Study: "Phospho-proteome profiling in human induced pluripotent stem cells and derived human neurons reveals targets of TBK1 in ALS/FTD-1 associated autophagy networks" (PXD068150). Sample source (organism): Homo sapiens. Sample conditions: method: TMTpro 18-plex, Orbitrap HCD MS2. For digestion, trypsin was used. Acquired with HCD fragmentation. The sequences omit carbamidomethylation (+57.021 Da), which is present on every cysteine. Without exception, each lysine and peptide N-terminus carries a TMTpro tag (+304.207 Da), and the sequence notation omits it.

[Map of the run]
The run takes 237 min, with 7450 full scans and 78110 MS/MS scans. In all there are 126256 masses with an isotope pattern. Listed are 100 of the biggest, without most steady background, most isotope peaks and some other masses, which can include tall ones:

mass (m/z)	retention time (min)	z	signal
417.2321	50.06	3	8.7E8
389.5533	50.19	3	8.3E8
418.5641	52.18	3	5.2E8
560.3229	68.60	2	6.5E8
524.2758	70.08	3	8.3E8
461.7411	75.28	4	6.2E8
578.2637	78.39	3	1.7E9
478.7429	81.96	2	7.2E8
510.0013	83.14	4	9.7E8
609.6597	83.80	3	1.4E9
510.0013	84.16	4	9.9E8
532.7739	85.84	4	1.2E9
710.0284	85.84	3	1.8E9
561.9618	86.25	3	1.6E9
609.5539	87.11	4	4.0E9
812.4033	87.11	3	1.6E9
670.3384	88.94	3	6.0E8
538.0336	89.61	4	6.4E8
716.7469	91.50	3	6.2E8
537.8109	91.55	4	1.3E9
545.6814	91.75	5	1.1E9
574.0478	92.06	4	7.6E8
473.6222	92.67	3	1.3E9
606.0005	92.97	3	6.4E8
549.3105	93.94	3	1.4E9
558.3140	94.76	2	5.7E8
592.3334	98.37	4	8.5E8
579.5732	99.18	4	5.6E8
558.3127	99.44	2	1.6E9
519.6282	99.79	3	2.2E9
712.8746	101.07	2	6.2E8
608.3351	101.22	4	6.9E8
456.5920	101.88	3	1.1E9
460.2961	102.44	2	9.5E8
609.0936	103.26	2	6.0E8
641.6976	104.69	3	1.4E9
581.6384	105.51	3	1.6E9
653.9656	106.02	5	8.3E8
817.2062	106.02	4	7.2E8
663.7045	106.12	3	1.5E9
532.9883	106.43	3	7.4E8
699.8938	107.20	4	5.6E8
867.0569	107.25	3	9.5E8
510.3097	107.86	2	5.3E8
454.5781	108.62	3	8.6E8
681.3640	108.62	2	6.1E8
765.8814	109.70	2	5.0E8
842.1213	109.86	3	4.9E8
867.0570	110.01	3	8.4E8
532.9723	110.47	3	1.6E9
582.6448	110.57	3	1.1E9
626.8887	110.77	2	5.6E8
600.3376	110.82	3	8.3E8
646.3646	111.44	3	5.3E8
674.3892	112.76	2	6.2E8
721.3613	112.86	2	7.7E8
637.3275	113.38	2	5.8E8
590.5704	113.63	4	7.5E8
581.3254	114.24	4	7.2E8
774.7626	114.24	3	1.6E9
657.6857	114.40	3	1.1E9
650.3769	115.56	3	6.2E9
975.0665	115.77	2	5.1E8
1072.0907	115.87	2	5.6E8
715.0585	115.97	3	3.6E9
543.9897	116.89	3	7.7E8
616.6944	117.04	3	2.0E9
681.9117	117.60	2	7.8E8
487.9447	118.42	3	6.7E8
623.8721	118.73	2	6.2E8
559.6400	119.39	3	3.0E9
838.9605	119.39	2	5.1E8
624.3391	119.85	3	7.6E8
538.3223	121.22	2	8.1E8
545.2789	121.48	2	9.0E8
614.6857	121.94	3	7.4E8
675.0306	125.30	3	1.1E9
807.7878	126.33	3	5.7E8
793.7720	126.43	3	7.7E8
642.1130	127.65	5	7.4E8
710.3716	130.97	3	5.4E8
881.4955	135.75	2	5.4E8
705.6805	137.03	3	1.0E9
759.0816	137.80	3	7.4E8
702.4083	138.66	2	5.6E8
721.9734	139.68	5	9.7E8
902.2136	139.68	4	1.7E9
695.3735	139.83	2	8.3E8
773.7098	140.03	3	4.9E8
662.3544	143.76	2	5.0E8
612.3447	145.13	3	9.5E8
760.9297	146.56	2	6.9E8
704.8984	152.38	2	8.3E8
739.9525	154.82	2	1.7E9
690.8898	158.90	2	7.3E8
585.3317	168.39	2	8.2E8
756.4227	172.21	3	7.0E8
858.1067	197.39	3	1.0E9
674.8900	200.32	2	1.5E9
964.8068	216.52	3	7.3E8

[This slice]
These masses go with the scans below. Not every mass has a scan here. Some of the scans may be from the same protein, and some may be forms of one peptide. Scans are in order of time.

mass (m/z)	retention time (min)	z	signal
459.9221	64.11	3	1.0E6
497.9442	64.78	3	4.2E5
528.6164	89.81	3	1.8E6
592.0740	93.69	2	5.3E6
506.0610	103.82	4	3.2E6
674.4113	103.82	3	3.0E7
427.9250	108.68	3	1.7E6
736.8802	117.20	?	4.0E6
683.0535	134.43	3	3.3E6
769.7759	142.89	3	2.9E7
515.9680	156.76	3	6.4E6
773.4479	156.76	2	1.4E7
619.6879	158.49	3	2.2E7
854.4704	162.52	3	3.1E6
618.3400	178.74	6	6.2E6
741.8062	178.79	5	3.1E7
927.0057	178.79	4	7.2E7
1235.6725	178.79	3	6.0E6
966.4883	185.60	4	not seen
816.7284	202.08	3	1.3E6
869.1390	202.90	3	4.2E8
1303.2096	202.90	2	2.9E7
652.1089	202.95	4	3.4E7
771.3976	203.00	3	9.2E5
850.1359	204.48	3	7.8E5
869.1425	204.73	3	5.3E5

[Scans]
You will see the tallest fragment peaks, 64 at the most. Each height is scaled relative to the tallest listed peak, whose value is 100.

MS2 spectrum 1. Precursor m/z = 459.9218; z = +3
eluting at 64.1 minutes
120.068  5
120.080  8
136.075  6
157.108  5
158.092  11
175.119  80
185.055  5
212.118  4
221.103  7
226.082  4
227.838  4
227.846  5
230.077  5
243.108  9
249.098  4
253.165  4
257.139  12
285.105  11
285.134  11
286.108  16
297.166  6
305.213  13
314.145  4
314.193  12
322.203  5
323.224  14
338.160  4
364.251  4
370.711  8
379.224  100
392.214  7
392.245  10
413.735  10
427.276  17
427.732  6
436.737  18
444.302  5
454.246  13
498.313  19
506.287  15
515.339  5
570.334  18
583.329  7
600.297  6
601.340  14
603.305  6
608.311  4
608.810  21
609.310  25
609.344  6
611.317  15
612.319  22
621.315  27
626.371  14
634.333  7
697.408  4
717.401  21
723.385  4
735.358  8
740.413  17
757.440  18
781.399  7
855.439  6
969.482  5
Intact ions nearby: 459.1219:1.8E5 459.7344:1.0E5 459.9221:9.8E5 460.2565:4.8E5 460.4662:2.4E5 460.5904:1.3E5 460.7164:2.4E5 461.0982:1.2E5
Marked peaks:
y(6) 2+ 379.224
y(1) 175.119
b(4) 621.315
y(6) 757.440
y(7) 2+ 436.737
y(6)-NH3 740.413
b(3) 506.287
y(5)-NH3 626.371
whole tag 305.213
precursor-NH3 3+ 454.246
y(1)-NH3 158.092
b(1) 392.245
y(6)-NH3 2+ 370.711
b(5) 735.358
y(7)-NH3 855.439
y(7)-H2O 2+ 427.732
b(4)-H2O 603.305
y(1)-H2O 157.108
y(5) 2+ 322.203
y(9)-NH3 969.482
int DN 230.077
a(1) 364.251
Potential peptides:
1. SGGDNRALQR, 30%

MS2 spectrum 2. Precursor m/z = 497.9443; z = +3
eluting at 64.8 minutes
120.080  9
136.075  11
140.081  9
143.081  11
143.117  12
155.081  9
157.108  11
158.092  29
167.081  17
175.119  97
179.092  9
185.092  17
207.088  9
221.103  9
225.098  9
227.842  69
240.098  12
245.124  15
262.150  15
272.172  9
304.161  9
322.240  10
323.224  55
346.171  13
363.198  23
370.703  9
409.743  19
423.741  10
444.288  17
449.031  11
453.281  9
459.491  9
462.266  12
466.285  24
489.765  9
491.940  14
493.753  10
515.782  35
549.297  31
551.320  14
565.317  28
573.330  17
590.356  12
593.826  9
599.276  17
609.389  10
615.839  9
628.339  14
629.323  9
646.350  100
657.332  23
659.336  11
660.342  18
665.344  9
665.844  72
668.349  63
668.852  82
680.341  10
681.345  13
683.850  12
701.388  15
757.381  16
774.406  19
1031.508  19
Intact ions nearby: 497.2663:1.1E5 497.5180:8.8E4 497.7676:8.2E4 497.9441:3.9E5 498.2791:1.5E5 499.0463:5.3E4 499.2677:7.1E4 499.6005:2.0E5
Marked peaks:
y(6) 646.350
y(1) 175.119
b(6) 2+ 515.782
y(5) 549.297
y(1)-NH3 158.092
b(7) 2+ 565.317
y(3) 363.198
y(7) 774.406
y(9) 1031.508
int PS 185.092
int PS-H2O 167.081
b(2)-NH3 573.330
y(7)-NH3 757.381
y(2) 262.150
b(3)-NH3 701.388
y(2)-NH3 245.124
y(6)-H2O 628.339
precursor-H2O 3+ 491.940
y(3)-NH3 346.171
b(2) 590.356
y(4) 462.266
y(1)-H2O 157.108
b(4) 2+ 423.741
b(8) 2+ 615.839
y(6)-NH3 629.323
Potential peptides:
1. REQQPSVTSR, 99%
Protein: DnaJ homolog subfamily B member 2 (DNAJB2, P25686)

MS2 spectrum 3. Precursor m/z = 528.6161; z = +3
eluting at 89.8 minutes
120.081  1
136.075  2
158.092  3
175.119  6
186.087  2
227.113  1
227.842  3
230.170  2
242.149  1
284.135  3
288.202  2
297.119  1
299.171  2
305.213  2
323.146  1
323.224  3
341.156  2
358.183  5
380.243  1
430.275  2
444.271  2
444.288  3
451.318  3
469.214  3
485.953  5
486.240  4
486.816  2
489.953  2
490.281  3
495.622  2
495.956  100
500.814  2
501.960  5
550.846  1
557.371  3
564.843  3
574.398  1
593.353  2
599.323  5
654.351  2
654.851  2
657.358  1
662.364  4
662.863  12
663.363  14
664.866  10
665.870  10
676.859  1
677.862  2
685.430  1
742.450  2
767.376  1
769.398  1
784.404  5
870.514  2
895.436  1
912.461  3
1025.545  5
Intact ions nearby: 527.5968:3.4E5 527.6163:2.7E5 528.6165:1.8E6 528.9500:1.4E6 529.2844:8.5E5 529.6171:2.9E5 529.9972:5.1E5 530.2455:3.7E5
Marked peaks:
precursor-H3PO4 3+ 495.956
y(1) 175.119
y(10)-H3PO4 1025.545
y(4)-H3PO4 358.183
y(8)-H3PO4 784.404
y(6)-H3PO4 599.323
y(5)-H3PO4 486.240
y(9)-H3PO4 912.461
y(1)-NH3 158.092
b(7) 2+ 564.843
b(2)-NH3 557.371
int QG 186.087
b(5) 2+ 444.271
b(8) 2+ 593.353
b(6) 2+ 500.814
b(4)-NH3 742.450
b(5)-NH3 870.514
whole tag 305.213
int LQG 299.171
b(3)-NH3 685.430
int LQ 242.149
b(2) 574.398
b(4) 2+ 380.243
Potential peptides:
1. RLQGQLQGGS[Phospho]R, 99%
Protein: Conserved oligomeric Golgi complex subunit 5 (COG5, Q9UP83)

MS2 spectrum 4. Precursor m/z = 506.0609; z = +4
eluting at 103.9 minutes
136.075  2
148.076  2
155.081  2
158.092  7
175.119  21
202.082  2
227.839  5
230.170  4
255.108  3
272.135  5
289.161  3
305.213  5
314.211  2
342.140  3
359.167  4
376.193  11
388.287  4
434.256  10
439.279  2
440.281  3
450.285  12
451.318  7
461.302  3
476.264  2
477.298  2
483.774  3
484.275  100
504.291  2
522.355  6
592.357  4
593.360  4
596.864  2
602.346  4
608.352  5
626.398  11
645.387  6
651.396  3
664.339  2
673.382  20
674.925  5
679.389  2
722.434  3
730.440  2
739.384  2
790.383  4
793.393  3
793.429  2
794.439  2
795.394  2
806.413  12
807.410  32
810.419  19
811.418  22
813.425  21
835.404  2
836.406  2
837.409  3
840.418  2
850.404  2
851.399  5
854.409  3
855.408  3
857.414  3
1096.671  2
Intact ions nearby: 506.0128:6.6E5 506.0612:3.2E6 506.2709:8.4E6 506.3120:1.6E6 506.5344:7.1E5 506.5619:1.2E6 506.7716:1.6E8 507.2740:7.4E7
Marked peaks:
b(4) 673.382
y(7) 3+ 450.285
y(6) 2+ 626.398
b(1) 434.256
y(1) 451.318
y(2) 522.355
a(4) 645.387
whole tag 305.213
y(7) 2+ 674.925
b(3) 602.346
y(3) 651.396
y(4) 722.434
a(2) 477.298
Potential peptides:
1. EAPAPPKAEAK, 99%
Protein: Large ribosomal subunit protein uL23 (RPL23A, P62750)

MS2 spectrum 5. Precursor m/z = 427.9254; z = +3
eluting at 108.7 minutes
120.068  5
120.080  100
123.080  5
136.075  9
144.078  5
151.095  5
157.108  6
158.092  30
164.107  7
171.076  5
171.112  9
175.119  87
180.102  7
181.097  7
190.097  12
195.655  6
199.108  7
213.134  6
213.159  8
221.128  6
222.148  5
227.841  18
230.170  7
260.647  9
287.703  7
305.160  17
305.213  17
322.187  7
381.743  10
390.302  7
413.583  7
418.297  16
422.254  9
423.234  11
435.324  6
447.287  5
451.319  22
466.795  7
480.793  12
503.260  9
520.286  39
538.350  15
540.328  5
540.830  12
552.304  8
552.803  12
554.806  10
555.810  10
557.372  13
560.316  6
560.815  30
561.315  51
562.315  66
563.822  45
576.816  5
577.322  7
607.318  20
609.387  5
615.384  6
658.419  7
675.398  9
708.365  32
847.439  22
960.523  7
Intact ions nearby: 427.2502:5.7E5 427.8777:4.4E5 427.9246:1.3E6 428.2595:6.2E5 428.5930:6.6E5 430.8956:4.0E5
Marked peaks:
F immonium 120.080
y(1) 175.119
y(4) 520.286
y(6) 708.365
y(1)-NH3 158.092
y(7)-NH3 847.439
y(5) 607.318
whole tag 305.213
y(2)-NH3 305.160
b(1) 418.297
b(2)-NH3 557.372
b(6) 2+ 480.793
y(3) 423.234
b(4) 2+ 381.743
y(4) 2+ 260.647
y(4)-NH3 503.260
int PT-CO 171.112
int PT 199.108
a(1) 390.302
int PT-H2O 181.097
y(2) 322.187
b(3)-NH3 658.419
b(2) 2+ 287.703
y(1)-H2O 157.108
Potential peptides:
1. IRTSPTFR, 99%
Protein: Large ribosomal subunit protein uL23 (RPL23A, P62750)

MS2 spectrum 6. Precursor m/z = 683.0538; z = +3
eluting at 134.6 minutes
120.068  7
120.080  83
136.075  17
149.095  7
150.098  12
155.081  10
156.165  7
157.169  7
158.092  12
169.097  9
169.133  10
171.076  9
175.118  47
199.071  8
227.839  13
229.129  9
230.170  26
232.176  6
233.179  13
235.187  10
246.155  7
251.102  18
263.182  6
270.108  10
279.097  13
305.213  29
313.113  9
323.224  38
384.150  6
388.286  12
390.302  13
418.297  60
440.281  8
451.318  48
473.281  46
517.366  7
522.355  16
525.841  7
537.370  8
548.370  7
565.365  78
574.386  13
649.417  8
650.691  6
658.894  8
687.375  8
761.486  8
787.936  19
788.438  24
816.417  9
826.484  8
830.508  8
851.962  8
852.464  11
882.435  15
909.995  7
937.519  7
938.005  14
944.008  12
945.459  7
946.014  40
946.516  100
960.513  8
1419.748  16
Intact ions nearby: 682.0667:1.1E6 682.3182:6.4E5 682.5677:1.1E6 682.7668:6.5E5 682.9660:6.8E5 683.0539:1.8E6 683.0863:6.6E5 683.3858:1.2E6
Marked peaks:
b(1) 418.297
y(1) 175.118
y(4) 473.281
whole tag 305.213
b(12) 2+ iso1 788.438
b(12) 2+ 787.936
a(1) 390.302
b(3) 574.386
y(1)-NH3 158.092
b(13) 2+ iso1 852.464
y(2)-NH3 229.129
y(7) 816.417
y(6) 687.375
b(13) 2+ 851.962
y(2) 246.155
b(2) 517.366
y(8) 945.459
Potential peptides:
1. LVGLTGTREEVDQVAR, 99%
Protein: Protein SCO1 homolog, mitochondrial (SCO1, O75880)

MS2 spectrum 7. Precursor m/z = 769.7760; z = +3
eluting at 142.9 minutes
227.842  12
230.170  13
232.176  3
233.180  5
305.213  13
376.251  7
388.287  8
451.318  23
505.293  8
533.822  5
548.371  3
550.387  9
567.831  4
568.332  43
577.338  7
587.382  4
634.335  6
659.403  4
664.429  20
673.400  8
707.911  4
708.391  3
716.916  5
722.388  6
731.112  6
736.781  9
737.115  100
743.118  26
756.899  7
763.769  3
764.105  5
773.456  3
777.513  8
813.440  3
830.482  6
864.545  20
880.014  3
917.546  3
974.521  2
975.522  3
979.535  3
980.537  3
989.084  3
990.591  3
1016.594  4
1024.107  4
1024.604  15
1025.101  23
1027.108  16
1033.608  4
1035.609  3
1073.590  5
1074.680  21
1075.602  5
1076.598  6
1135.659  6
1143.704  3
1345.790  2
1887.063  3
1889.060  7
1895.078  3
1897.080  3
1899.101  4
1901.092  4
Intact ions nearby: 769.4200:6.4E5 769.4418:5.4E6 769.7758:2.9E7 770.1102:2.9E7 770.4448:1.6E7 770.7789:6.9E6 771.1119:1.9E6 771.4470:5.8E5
Marked peaks:
precursor-H3PO4 3+ 737.115
b(5)-H3PO4 2+ 568.332
y(1) 451.318
y(7) 1074.680
y(5) 864.545
y(3) 664.429
whole tag 305.213
y(2) 550.387
b(2) 505.293
y(4) 777.513
b(7)-H3PO4 2+ 673.400
b(1) 376.251
b(8)-H2O 2+ 756.899
b(10)-H3PO4 2+ 830.482
b(3) 634.335
b(7) 2+ 722.388
b(5)-H3PO4 1135.659
b(8)-H3PO4 2+ 716.916
b(4) 2+ 533.822
precursor-NH3 3+ 764.105
b(9)-H3PO4 2+ 773.456
y(11)-H3PO4 2+ 917.546
precursor-H2O 3+ 763.769
b(11)-H3PO4 2+ 880.014
y(8)-H3PO4 1143.704
b(9)-H2O 2+ 813.440
b(7)-H3PO4 1345.790
Potential peptides:
1. AEEKS[Phospho]PISINVK, 99%
Protein: Cyclin-L1 (CCNL1, Q9UK58)

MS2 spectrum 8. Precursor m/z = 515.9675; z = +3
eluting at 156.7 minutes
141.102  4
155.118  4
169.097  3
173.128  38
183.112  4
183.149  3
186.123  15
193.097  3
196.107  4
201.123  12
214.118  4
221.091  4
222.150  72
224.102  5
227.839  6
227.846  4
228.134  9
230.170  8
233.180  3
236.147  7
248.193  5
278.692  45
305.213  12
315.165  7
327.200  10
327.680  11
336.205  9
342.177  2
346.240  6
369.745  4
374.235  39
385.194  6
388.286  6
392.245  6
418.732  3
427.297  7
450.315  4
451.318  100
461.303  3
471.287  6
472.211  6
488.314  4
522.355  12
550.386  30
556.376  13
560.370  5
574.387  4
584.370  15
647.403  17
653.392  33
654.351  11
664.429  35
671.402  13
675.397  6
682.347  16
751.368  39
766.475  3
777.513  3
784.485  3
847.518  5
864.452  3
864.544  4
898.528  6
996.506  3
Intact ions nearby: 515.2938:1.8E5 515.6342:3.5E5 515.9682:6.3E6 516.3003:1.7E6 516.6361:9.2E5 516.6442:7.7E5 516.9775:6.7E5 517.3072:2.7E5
Against scan 7, the neutral mass is about 761.43 Da lighter. Recurring here: that scan's y(1), y(2), y(3), y(4) and y(5).
Marked peaks:
y(1) 451.318
b(4)-H2O 751.368
y(3) 664.429
y(2) 550.386
y(3)-NH3 647.403
b(3) 682.347
b(3)-H3PO4 584.370
b(4)-H3PO4 671.402
whole tag 305.213
a(3) 654.351
int INV 327.200
int SIN 315.165
b(1) 472.211
b(2)-H3PO4 471.287
b(6)-H3PO4 898.528
y(5)-NH3 847.518
y(5) 864.544
b(5)-H2O 864.452
y(4) 777.513
b(6) 996.506
b(5)-H3PO4 784.485
Potential peptides:
1. S[Phospho]PISINVK, 99%
Protein: Cyclin-L1 (CCNL1, Q9UK58)

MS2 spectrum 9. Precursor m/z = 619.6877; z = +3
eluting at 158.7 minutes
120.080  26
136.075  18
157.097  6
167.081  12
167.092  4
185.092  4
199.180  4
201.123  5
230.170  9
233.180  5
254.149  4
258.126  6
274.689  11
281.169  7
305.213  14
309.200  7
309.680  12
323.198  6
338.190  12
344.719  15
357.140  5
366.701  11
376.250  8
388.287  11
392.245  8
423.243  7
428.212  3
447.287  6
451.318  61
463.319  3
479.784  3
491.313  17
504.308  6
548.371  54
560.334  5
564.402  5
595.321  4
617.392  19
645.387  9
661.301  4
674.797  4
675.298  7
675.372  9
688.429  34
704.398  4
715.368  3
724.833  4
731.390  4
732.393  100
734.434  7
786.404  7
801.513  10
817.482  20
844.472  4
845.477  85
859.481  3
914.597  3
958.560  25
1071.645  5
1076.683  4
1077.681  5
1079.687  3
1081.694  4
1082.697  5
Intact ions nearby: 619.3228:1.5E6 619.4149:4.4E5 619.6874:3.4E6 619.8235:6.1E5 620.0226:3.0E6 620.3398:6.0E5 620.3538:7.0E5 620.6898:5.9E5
Marked peaks:
y(10)-H2O 2+ 732.393
b(5) 845.477
y(1) 451.318
b(6) 958.560
a(5) 817.482
whole tag 305.213
y(5)-H3PO4 801.513
b(1) 376.250
y(2) 564.402
y(6)-H3PO4 914.597
Potential peptides:
1. APVSWIT[Phospho]PGLK, 40%
Protein: Alpha-1B-glycoprotein (A1BG, P04217), if the peptide is right

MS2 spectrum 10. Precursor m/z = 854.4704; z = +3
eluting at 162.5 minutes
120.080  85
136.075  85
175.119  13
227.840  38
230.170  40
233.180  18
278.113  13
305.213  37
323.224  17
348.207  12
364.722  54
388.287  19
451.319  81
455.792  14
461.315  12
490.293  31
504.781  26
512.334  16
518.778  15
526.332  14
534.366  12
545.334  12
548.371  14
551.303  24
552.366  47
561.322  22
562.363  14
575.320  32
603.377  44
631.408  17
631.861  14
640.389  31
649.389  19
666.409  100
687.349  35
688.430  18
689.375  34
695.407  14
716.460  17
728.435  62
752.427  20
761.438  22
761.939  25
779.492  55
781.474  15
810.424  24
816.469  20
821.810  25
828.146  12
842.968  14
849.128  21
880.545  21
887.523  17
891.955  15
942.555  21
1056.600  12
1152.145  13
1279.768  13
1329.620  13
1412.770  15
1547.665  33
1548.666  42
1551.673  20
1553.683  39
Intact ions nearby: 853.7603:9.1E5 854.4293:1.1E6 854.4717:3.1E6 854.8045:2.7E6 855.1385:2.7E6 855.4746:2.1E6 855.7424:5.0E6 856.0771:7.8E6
Marked peaks:
y(3) 666.409
Y immonium 136.075
y(1) 451.319
b(4)-H3PO4 728.435
y(4) 779.492
b(4)-H3PO4 2+ 364.722
y(2) 552.366
whole tag 305.213
b(9) 2+ 689.375
b(7) 2+ 575.320
b(9)-H3PO4 2+ 640.389
precursor-H3PO4 3+ 821.810
b(11)-H3PO4 2+ iso1 761.939
b(11) 2+ 810.424
b(11)-H3PO4 2+ 761.438
y(5) 942.555
y(3)-NH3 649.389
b(12) 2+ 891.955
y(9) 1412.770
b(6) 2+ 518.778
b(12)-H3PO4 2+ 842.968
b(2) 562.363
b(8) 2+ 631.861
b(7)-H3PO4 2+ 526.332
int NY 278.113
b(9)-H3PO4 1279.768
y(6) 1056.600
b(1) 461.315
a(2) 534.366
b(2)-NH3 545.334
Potential peptides:
1. RTPS[Phospho]PLILDQNYINTK, 99%
Protein: Cyclin-L1 (CCNL1, Q9UK58)

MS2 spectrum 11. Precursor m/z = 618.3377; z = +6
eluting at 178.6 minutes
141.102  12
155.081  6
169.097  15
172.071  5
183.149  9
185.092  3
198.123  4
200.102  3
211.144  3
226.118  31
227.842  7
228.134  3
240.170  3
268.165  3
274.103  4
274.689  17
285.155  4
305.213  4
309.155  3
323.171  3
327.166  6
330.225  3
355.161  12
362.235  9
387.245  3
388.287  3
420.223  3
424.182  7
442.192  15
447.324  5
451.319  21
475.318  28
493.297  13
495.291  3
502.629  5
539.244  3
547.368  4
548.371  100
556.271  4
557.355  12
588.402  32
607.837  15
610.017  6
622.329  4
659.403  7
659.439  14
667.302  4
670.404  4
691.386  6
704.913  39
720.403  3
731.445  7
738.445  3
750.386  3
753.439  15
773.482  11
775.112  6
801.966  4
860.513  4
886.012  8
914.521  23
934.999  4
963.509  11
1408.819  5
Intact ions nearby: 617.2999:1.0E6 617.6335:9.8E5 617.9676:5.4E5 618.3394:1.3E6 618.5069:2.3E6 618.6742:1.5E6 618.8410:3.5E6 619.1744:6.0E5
Marked peaks:
y(2) 548.371
b(11)-H3PO4 2+ 704.913
b(3) 588.402
int PQ 226.118
b(2) 475.318
b(16)-H3PO4 2+ 914.521
y(1) 451.319
y(2) 2+ 274.689
b(12)-H3PO4 2+ 753.439
int ESPQ 442.192
y(9) 2+ 607.837
int PA 169.097
b(4) 659.439
b(8) 2+ 557.355
int PA-CO 141.102
int PAGE 355.161
b(16) 2+ 963.509
y(4) 773.482
int PL-CO 183.149
b(1) 362.235
b(15)-H3PO4 2+ 886.012
y(3)-NH3 659.403
int GP 155.081
a(2) 447.324
int NG 172.071
b(11)-H3PO4 1408.819
b(15) 2+ 934.999
whole tag 305.213
int GES 274.103
int LNG 285.155
b(13)-H3PO4 2+ 801.966
int PQ-CO 198.123
b(10) 2+ 670.404
y(5) 860.513
int GPL 268.165
int SP 185.092
int PL 211.144
int PLLNG 495.291
int PAGESP 539.244
int AQ 200.102
y(4) 2+ 387.245
int PQP 323.171
int PPPAG 420.223
int LN 228.134
Potential peptides:
1. GLLAQGLRPES[Phospho]PPPAGPLLNGAPAGESPQPK, 99%
Protein: Protein Niban 2 (NIBAN2, Q96TA1)

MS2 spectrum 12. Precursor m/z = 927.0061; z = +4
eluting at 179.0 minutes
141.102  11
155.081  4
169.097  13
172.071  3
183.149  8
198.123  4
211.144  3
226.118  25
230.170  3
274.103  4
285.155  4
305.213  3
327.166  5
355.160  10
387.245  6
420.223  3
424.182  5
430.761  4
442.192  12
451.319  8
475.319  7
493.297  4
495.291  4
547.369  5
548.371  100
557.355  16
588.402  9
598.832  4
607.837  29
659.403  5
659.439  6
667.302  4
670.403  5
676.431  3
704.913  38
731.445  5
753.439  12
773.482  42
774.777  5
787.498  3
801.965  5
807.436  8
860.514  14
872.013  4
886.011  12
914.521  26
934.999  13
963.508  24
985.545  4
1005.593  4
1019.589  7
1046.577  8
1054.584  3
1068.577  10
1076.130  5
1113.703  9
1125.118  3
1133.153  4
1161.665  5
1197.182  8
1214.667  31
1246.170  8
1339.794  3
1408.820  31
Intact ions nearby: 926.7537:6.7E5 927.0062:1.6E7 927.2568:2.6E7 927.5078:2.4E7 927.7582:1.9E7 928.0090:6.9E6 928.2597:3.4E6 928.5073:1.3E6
The same neutral mass as scan 11, in a different charge state and at about the same time. Recurring here: that scan's b(15) 2+, b(16) 2+, y(1), y(2), y(4), y(4) 2+, y(5) and y(9) 2+.
Marked peaks:
y(2) 548.371
y(4) 773.482
b(11)-H3PO4 2+ 704.913
y(9) 1214.667
b(11)-H3PO4 1408.820
y(9) 2+ 607.837
b(16)-H3PO4 2+ 914.521
int PQ 226.118
b(16) 2+ 963.508
b(8) 2+ 557.355
y(5) 860.514
b(15) 2+ 934.999
int PA 169.097
b(15)-H3PO4 2+ 886.011
b(12)-H3PO4 2+ 753.439
int ESPQ 442.192
int PA-CO 141.102
b(18) 2+ 1068.577
int PAGE 355.160
b(3) 588.402
b(8) 1113.703
y(7) 1046.577
b(22) 2+ 1246.170
y(1) 451.319
b(22)-H3PO4 2+ 1197.182
int PL-CO 183.149
b(18)-H3PO4 2+ 1019.589
b(2) 475.319
b(4) 659.439
y(4) 2+ 387.245
b(13)-H3PO4 2+ 801.965
b(10) 2+ 670.403
y(3)-NH3 659.403
b(21)-H3PO4 2+ 1161.665
b(19)-H3PO4 2+ 1076.130
y(9)-H2O 2+ 598.832
int LNG 285.155
int GP 155.081
int PQ-CO 198.123
b(20)-H3PO4 2+ 1133.153
int GES 274.103
y(5) 2+ 430.761
int PLLNG 495.291
int PL 211.144
b(19) 2+ 1125.118
b(5) 787.498
b(10) 1339.794
y(3) 676.431
whole tag 305.213
int PPPAG 420.223
int NG 172.071
Potential peptides:
1. GLLAQGLRPES[Phospho]PPPAGPLLNGAPAGESPQPK, 99%
Protein: Protein Niban 2 (NIBAN2, Q96TA1)

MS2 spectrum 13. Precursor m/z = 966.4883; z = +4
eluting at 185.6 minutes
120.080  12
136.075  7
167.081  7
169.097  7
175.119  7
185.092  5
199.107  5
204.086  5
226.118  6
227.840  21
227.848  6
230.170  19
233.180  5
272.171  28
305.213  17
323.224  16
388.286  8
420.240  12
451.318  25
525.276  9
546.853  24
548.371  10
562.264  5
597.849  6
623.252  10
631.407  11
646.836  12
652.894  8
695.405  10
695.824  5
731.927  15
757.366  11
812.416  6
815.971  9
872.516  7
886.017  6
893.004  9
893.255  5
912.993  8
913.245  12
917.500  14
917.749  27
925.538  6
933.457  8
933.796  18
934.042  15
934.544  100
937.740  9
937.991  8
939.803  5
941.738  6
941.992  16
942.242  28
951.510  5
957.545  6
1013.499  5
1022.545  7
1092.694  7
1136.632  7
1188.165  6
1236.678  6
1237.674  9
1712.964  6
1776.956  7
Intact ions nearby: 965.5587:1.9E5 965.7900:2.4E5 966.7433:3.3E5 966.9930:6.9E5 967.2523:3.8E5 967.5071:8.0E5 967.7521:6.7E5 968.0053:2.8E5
Marked peaks:
precursor-H3PO4 4+ iso1 942.242
y(2) 272.171
b(5) 2+ 546.853
whole tag 305.213
precursor-H3PO4 4+ 941.992
b(9) 2+ 731.927
y(9)-H3PO4 2+ 646.836
F immonium 120.080
y(5) 623.252
y(5)-H3PO4 525.276
b(11) 2+ 815.971
b(7) 2+ 652.894
b(5) 1092.694
y(1) 175.119
b(12) 2+ 872.516
b(14)-H2O 2+ 957.545
b(19)-H3PO4 2+ 1188.165
b(20)-H3PO4 2+ 1236.678
y(9) 2+ 695.824
Potential peptides:
1. AKGLNPDGTPALSTLGGFS[Phospho]PAS[Phospho]KPSS[Phospho]PR, 40%
2. AKGLNPDGTPALS[Phospho]TLGGFSPAS[Phospho]KPSS[Phospho]PR, 20%
3. AKGLNPDGTPALST[Phospho]LGGFSPAS[Phospho]KPSS[Phospho]PR, 15%
4. AKGLNPDGTPALSTLGGFS[Phospho]PAS[Phospho]KPS[Phospho]SPR, 5%
Protein: Cyclin-L1 (CCNL1, Q9UK58)

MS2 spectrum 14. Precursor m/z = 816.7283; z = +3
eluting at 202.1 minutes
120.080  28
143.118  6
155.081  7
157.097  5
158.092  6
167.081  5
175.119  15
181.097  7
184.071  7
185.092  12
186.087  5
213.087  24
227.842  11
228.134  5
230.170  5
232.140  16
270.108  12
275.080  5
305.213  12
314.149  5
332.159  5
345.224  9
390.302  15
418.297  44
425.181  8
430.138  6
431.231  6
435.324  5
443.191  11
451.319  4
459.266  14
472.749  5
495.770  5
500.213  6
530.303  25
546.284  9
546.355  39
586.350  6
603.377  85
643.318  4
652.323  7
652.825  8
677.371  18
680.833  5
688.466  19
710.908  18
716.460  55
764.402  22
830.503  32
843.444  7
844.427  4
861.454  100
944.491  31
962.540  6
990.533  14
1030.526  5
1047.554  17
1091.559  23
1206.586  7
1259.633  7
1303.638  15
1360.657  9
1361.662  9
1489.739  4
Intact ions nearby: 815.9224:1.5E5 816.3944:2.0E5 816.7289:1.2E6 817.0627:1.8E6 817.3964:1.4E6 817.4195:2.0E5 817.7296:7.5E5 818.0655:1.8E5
Marked peaks:
y(8) 861.454
b(3) 603.377
b(4) 716.460
b(1) 418.297
b(2) 546.355
b(5) 830.503
y(9)-H3PO4 944.491
F immonium 120.080
y(5) 530.303
int PD 213.087
y(10)-H3PO4 1091.559
y(7) 764.402
a(4) 688.466
y(6) 677.371
b(7) 1047.554
y(2) 232.140
a(1) 390.302
y(1) 175.119
y(12)-H3PO4 1303.638
b(6) 990.533
y(4) 459.266
int GPD 270.108
whole tag 305.213
int PS 185.092
y(3) 345.224
y(13)-H3PO4 iso1 1361.662
y(13)-H3PO4 1360.657
y(10)-H3PO4 2+ 546.284
y(12)-H3PO4 2+ iso1 652.825
y(11)-H3PO4 1206.586
y(8)-H2O 843.444
y(12)-H3PO4 2+ 652.323
b(9) 1259.633
int GP 155.081
b(3)-NH3 586.350
a(6) 962.540
y(1)-NH3 158.092
int CGPD 430.138
y(8) 2+ 431.231
int NC 275.080
int QG 186.087
int PSF-H2O 314.149
y(9)-H3PO4 2+ 472.749
int PS-H2O 167.081
int IN 228.134
int PSF 332.159
b(7)-NH3 1030.526
int PS-CO 157.097
y(13)-H3PO4 2+ 680.833
b(11)-H3PO4 1489.739
y(8)-NH3 844.427
Potential peptides:
1. LQGINCGPDFT[Phospho]PSFANLGR, 99%
Protein: Eukaryotic translation initiation factor 4 gamma 1 (EIF4G1, Q04637)

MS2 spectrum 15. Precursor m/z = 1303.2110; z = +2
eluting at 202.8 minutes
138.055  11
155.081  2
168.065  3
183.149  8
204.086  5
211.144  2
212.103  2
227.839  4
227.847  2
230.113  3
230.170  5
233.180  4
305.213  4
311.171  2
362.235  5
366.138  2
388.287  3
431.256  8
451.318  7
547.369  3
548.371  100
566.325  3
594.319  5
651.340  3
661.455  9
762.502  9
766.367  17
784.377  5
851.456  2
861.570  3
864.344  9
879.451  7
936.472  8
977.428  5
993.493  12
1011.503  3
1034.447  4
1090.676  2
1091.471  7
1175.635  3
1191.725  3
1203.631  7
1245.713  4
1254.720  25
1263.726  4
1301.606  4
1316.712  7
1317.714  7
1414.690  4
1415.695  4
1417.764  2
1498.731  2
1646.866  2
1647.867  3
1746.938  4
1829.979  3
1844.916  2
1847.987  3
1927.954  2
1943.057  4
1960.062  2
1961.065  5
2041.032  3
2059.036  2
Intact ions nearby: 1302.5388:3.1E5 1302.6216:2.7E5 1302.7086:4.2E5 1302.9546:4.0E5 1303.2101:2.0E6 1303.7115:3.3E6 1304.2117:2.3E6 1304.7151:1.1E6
Marked peaks:
y(2) 548.371
b(5)-H3PO4 766.367
b(8)-H3PO4 993.493
b(5) 864.344
y(4) 762.502
y(3) 661.455
int PI-CO 183.149
b(7)-H3PO4 936.472
b(2)-H3PO4 431.256
b(10)-H3PO4 1203.631
b(8) 1091.471
y(1) 451.318
b(11)-H3PO4 iso1 1317.714
b(11)-H3PO4 1316.712
b(6)-H3PO4 879.451
b(6) 977.428
b(17)-H3PO4 iso1 1961.065
b(3)-H3PO4 594.319
b(1) 362.235
b(10) 1301.606
b(11) iso1 1415.695
b(11) 1414.690
whole tag 305.213
b(7) 1034.447
int TQ 230.113
y(8) 1191.725
b(17)-NH3 2041.032
y(5) 861.570
b(14)-H3PO4 iso1 1647.867
b(4)-H3PO4 651.340
b(17)-H3PO4 1960.062
b(12)-H3PO4 1417.764
int PI 211.144
b(14)-H3PO4 1646.866
y(7) 1090.676
int GP 155.081
int GGP 212.103
Potential peptides:
1. GS[Phospho]YGDLGGPIITTQVTIPK, 99%
Protein: Heterogeneous nuclear ribonucleoprotein K (HNRNPK, P61978)

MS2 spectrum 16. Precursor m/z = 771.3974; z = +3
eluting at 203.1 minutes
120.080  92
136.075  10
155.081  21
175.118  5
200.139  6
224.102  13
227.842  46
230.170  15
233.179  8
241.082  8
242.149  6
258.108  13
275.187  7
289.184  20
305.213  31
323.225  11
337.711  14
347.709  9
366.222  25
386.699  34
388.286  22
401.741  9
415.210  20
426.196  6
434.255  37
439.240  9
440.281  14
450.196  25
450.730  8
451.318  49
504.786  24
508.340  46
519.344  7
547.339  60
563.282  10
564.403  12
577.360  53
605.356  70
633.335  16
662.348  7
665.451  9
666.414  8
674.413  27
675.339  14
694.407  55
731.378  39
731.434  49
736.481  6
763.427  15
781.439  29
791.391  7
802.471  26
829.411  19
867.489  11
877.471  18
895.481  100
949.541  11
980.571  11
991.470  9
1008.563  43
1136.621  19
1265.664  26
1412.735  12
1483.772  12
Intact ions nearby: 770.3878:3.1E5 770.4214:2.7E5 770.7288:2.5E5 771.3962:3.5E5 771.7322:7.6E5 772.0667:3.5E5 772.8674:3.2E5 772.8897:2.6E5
Marked peaks:
b(5) 895.481
F immonium 120.080
b(2) 547.339
b(3) 694.407
y(3)-H3PO4 577.360
y(1) 451.318
y(5)-H3PO4 731.434
y(2) 508.340
b(6) 1008.563
b(1) 434.255
y(4) 2+ 386.699
whole tag 305.213
b(4) 781.439
y(4)-H3PO4 674.413
y(6)-H3PO4 802.471
b(8) 1265.664
y(5)-H3PO4 2+ 366.222
int GP 155.081
y(5) 2+ 415.210
y(3)-H3PO4 2+ 289.184
b(7) 1136.621
y(5) 829.411
b(5)-H2O 877.471
b(4)-H2O 763.427
y(4)-H3PO4 2+ 337.711
y(3) 675.339
int QE 258.108
b(9) 1412.735
b(10) 1483.772
a(6) 980.571
a(5) 867.489
y(7)-H3PO4 949.541
y(6)-H3PO4 2+ 401.741
a(3) 666.414
y(6) 2+ 450.730
a(2) 519.344
int LQ 242.149
Potential peptides:
1. ELFSNLQEFAGPS[Phospho]GK, 99%
Protein: Thiol S-methyltransferase TMT1A (TMT1A, Q9H8H3)

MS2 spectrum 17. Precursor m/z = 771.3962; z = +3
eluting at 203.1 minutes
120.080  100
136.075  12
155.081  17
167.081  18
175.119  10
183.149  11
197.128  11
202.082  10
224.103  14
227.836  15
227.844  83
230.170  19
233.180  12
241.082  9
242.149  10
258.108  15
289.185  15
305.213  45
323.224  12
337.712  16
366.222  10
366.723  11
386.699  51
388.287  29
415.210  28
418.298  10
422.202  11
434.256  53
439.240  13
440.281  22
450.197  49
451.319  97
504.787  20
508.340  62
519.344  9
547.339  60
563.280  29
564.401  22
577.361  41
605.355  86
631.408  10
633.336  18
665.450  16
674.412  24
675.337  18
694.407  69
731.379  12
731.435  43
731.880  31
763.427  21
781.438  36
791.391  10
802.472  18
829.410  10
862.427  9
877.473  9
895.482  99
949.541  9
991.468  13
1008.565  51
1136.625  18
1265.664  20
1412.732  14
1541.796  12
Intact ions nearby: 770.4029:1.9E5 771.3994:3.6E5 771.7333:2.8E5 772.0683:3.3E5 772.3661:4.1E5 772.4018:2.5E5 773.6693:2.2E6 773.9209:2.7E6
Same precursor as scan 16 and at about the same time. Recurring here: scan 16's b(8), b(9), y(1), y(2), y(3), y(4) 2+, y(5) and y(5) 2+.
Marked peaks:
F immonium 120.080
b(5) 895.482
y(1) 451.319
b(3) 694.407
y(2) 508.340
b(2) 547.339
b(1) 434.256
b(6) 1008.565
y(4) 2+ 386.699
whole tag 305.213
y(5)-H3PO4 731.435
y(3)-H3PO4 577.361
b(4) 781.438
y(5) 2+ 415.210
y(4)-H3PO4 674.412
b(4)-H2O 763.427
b(8) 1265.664
b(7) 1136.625
y(6)-H3PO4 802.472
y(3) 675.337
int GP 155.081
y(4)-H3PO4 2+ 337.712
y(3)-H3PO4 2+ 289.185
int QE 258.108
b(9) 1412.732
y(5) 829.410
y(5)-H3PO4 2+ 366.222
int LQ 242.149
int SN 202.082
b(5)-H2O 877.473
y(7)-H3PO4 949.541
a(2) 519.344
Potential peptides:
1. ELFSNLQEFAGPS[Phospho]GK, 99%
Protein: Thiol S-methyltransferase TMT1A (TMT1A, Q9H8H3)

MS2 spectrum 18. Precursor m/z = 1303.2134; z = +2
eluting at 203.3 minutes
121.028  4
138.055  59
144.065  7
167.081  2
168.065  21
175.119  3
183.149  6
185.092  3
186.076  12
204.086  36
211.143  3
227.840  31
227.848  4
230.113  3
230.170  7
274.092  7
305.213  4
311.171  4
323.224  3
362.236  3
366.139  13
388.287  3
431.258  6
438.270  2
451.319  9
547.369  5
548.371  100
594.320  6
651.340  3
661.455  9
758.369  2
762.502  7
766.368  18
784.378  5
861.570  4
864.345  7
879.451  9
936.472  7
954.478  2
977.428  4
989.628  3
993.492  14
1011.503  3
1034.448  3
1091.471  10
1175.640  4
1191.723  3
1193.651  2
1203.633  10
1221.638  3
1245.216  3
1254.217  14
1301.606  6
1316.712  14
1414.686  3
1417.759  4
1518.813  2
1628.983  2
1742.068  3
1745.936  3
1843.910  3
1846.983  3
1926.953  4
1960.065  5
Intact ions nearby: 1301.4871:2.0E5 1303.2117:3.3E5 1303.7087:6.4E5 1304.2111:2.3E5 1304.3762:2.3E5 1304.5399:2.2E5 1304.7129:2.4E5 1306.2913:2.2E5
The same precursor as scan 15. Shared peaks include that scan's b(10), b(11), y(1), y(2), y(3), y(4), y(5) and y(8).
Marked peaks:
y(2) 548.371
b(5)-H3PO4 766.368
b(11)-H3PO4 1316.712
b(8)-H3PO4 993.492
precursor-H3PO4 2+ 1254.217
b(8) 1091.471
b(10)-H3PO4 1203.633
y(1) 451.319
y(3) 661.455
b(6)-H3PO4 879.451
b(5) 864.345
b(7)-H3PO4 936.472
y(4) 762.502
b(2)-H3PO4 431.258
int PI-CO 183.149
b(3)-H3PO4 594.320
b(10) 1301.606
b(17)-H3PO4 1960.065
y(5) 861.570
b(6) 977.428
b(12)-H3PO4 1417.759
whole tag 305.213
b(16)-H2O 1926.953
b(1) 362.236
b(11) 1414.686
b(15)-H3PO4 1745.936
int PI 211.143
y(8) 1191.723
b(4)-H3PO4 651.340
b(16)-H3PO4 1846.983
y(6) 989.628
b(7) 1034.448
int TQ 230.113
y(14) 1742.068
b(15) 1843.910
y(13) 1628.983
b(13)-H3PO4 1518.813
Potential peptides:
1. GS[Phospho]YGDLGGPIITTQVTIPK, 99%
Protein: Heterogeneous nuclear ribonucleoprotein K (HNRNPK, P61978)

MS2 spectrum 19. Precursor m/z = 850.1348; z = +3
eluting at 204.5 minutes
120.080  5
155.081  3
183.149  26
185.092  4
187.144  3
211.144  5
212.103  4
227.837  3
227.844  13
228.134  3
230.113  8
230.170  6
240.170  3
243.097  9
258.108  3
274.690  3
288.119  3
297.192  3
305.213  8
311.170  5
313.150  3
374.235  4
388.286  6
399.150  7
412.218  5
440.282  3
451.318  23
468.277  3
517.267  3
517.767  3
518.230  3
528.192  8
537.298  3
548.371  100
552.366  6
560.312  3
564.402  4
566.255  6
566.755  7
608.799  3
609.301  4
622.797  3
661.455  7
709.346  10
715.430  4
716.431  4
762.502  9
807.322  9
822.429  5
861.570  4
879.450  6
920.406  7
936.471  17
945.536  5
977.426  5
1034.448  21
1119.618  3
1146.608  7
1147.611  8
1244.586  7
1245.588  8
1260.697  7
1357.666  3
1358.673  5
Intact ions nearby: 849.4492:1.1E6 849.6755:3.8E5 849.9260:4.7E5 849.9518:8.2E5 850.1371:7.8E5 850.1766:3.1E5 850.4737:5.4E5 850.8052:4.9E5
Relative to scan 15, this peptide measures about 57.02 Da lighter. Shared peaks include that scan's y(1), y(2), y(3), y(4) and y(5). Shifted by that mass: scan 15's b(5) to 807.322 (b(4) here), b(6) to 920.406 (b(5) here), b(7) to 977.426 (b(6) here), b(8) to 1034.448 (b(7) here), b(10) to 1244.586 (b(9) here).
Marked peaks:
y(2) 548.371
int PI-CO 183.149
y(1) 451.318
b(7) 1034.448
b(7)-H3PO4 936.471
b(4)-H3PO4 709.346
y(4) 762.502
b(4) 807.322
whole tag 305.213
b(9)-H3PO4 iso1 1147.611
int TQ 230.113
b(9) iso1 1245.588
y(3) 661.455
b(5) 920.406
b(9) 1244.586
b(9)-H3PO4 1146.608
b(6)-H3PO4 879.450
b(5)-H3PO4 822.429
b(6) 977.426
int PI 211.144
int GGP 212.103
y(5) 861.570
int GP 155.081
int QV 228.134
b(10) 1357.666
b(2)-H3PO4 537.298
y(2) 2+ 274.690
Potential peptides:
1. S[Phospho]YGDLGGPIITTQVTIPK, 99%
Protein: Heterogeneous nuclear ribonucleoprotein K (HNRNPK, P61978)

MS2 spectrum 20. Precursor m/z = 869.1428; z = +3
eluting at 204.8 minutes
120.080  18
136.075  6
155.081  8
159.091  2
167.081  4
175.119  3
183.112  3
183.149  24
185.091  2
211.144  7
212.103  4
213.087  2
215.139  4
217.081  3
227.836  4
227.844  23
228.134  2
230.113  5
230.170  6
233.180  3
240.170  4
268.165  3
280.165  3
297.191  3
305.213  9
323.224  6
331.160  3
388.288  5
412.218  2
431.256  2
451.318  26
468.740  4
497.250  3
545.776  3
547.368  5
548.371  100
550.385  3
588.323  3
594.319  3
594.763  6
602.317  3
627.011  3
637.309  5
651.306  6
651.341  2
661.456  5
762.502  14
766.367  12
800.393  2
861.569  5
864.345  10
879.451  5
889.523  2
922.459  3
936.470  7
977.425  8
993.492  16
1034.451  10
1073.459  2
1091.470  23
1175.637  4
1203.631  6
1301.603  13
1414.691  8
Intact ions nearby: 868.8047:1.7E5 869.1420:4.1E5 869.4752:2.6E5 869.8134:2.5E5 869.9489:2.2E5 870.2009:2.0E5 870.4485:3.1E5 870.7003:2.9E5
Same neutral mass as scan 15, in a different charge state, but 2 min later. The peaks in common include scan 15's b(8), b(10), b(11), y(1), y(2), y(3), y(4) and y(5).
Marked peaks:
y(2) 548.371
y(1) 451.318
int PI-CO 183.149
b(8) 1091.470
b(8)-H3PO4 993.492
y(4) 762.502
b(10) 1301.603
b(5)-H3PO4 766.367
b(7) 1034.451
b(5) 864.345
whole tag 305.213
b(11) 1414.691
b(6) 977.425
int GP 155.081
b(7)-H3PO4 936.470
int PI 211.144
b(10)-H3PO4 1203.631
Y immonium 136.075
y(3) 661.456
y(5) 861.569
int TQ 230.113
b(6)-H3PO4 879.451
int IT 215.139
int GGP 212.103
int TTQ 331.160
b(3)-H3PO4 594.319
int GPI 268.165
int QV 228.134
b(2)-H3PO4 431.256
b(8)-H2O 1073.459
b(4)-H3PO4 651.341
Potential peptides:
1. GS[Phospho]YGDLGGPIITTQVTIPK, 99%
Protein: Heterogeneous nuclear ribonucleoprotein K (HNRNPK, P61978)

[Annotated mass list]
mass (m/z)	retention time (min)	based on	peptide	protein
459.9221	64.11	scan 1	SGGDNRALQR (only a guess)	-
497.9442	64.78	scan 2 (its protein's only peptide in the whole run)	REQQPSVTSR	DNAJB2 (rests on one peptide)
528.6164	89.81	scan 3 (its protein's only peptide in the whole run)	RLQGQLQGGS[Phospho]R	COG5 (rests on one peptide)
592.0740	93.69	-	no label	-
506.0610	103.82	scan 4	EAPAPPKAEAK	RPL23A
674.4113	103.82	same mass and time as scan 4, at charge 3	EAPAPPKAEAK	RPL23A
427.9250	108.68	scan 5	IRTSPTFR	RPL23A
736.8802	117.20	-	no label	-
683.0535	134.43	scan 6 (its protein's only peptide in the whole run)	LVGLTGTREEVDQVAR	SCO1 (rests on one peptide)
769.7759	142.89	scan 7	AEEKS[Phospho]PISINVK	CCNL1
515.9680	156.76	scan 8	S[Phospho]PISINVK	CCNL1
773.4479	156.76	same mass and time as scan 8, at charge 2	S[Phospho]PISINVK	CCNL1
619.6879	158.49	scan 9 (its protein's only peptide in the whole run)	APVSWIT[Phospho]PGLK (only a guess)	A1BG, if the peptide is right (rests on one peptide)
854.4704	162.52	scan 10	RTPS[Phospho]PLILDQNYINTK	CCNL1
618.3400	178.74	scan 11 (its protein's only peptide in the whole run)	GLLAQGLRPES[Phospho]PPPAGPLLNGAPAGESPQPK	NIBAN2 (rests on one peptide)
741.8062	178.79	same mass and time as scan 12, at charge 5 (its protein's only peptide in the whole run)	GLLAQGLRPES[Phospho]PPPAGPLLNGAPAGESPQPK	NIBAN2 (rests on one peptide)
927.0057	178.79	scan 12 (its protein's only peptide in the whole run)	GLLAQGLRPES[Phospho]PPPAGPLLNGAPAGESPQPK	NIBAN2 (rests on one peptide)
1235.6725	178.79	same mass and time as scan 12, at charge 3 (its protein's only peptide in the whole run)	GLLAQGLRPES[Phospho]PPPAGPLLNGAPAGESPQPK	NIBAN2 (rests on one peptide)
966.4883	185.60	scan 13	AKGLNPDGTPALSTLGGFS[Phospho]PAS[Phospho]KPSS[Phospho]PR (site uncertain)	CCNL1
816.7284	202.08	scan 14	LQGINCGPDFT[Phospho]PSFANLGR	EIF4G1
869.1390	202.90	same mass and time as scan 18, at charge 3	GS[Phospho]YGDLGGPIITTQVTIPK	HNRNPK
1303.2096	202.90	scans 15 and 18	GS[Phospho]YGDLGGPIITTQVTIPK	HNRNPK
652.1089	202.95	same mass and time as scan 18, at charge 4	GS[Phospho]YGDLGGPIITTQVTIPK	HNRNPK
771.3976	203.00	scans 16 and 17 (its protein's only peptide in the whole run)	ELFSNLQEFAGPS[Phospho]GK	TMT1A (rests on one peptide)
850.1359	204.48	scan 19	S[Phospho]YGDLGGPIITTQVTIPK	HNRNPK
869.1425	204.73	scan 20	GS[Phospho]YGDLGGPIITTQVTIPK	HNRNPK

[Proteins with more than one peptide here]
- Scans 4 and 5: 2 peptides of Large ribosomal subunit protein uL23 (RPL23A, P62750). These scans cover residues 8-18 and 40-47 of its 156 residues.
- Scans 7, 8, 10 and 13: 4 peptides of Cyclin-L1 (CCNL1, Q9UK58). These scans cover residues 163-178, 317-344 and 348-359 of its 526 residues.
- Scans 15, 18, 19 and 20: 2 peptides of Heterogeneous nuclear ribonucleoprotein K (HNRNPK, P61978). These scans cover residues 378-396 of its 463 residues.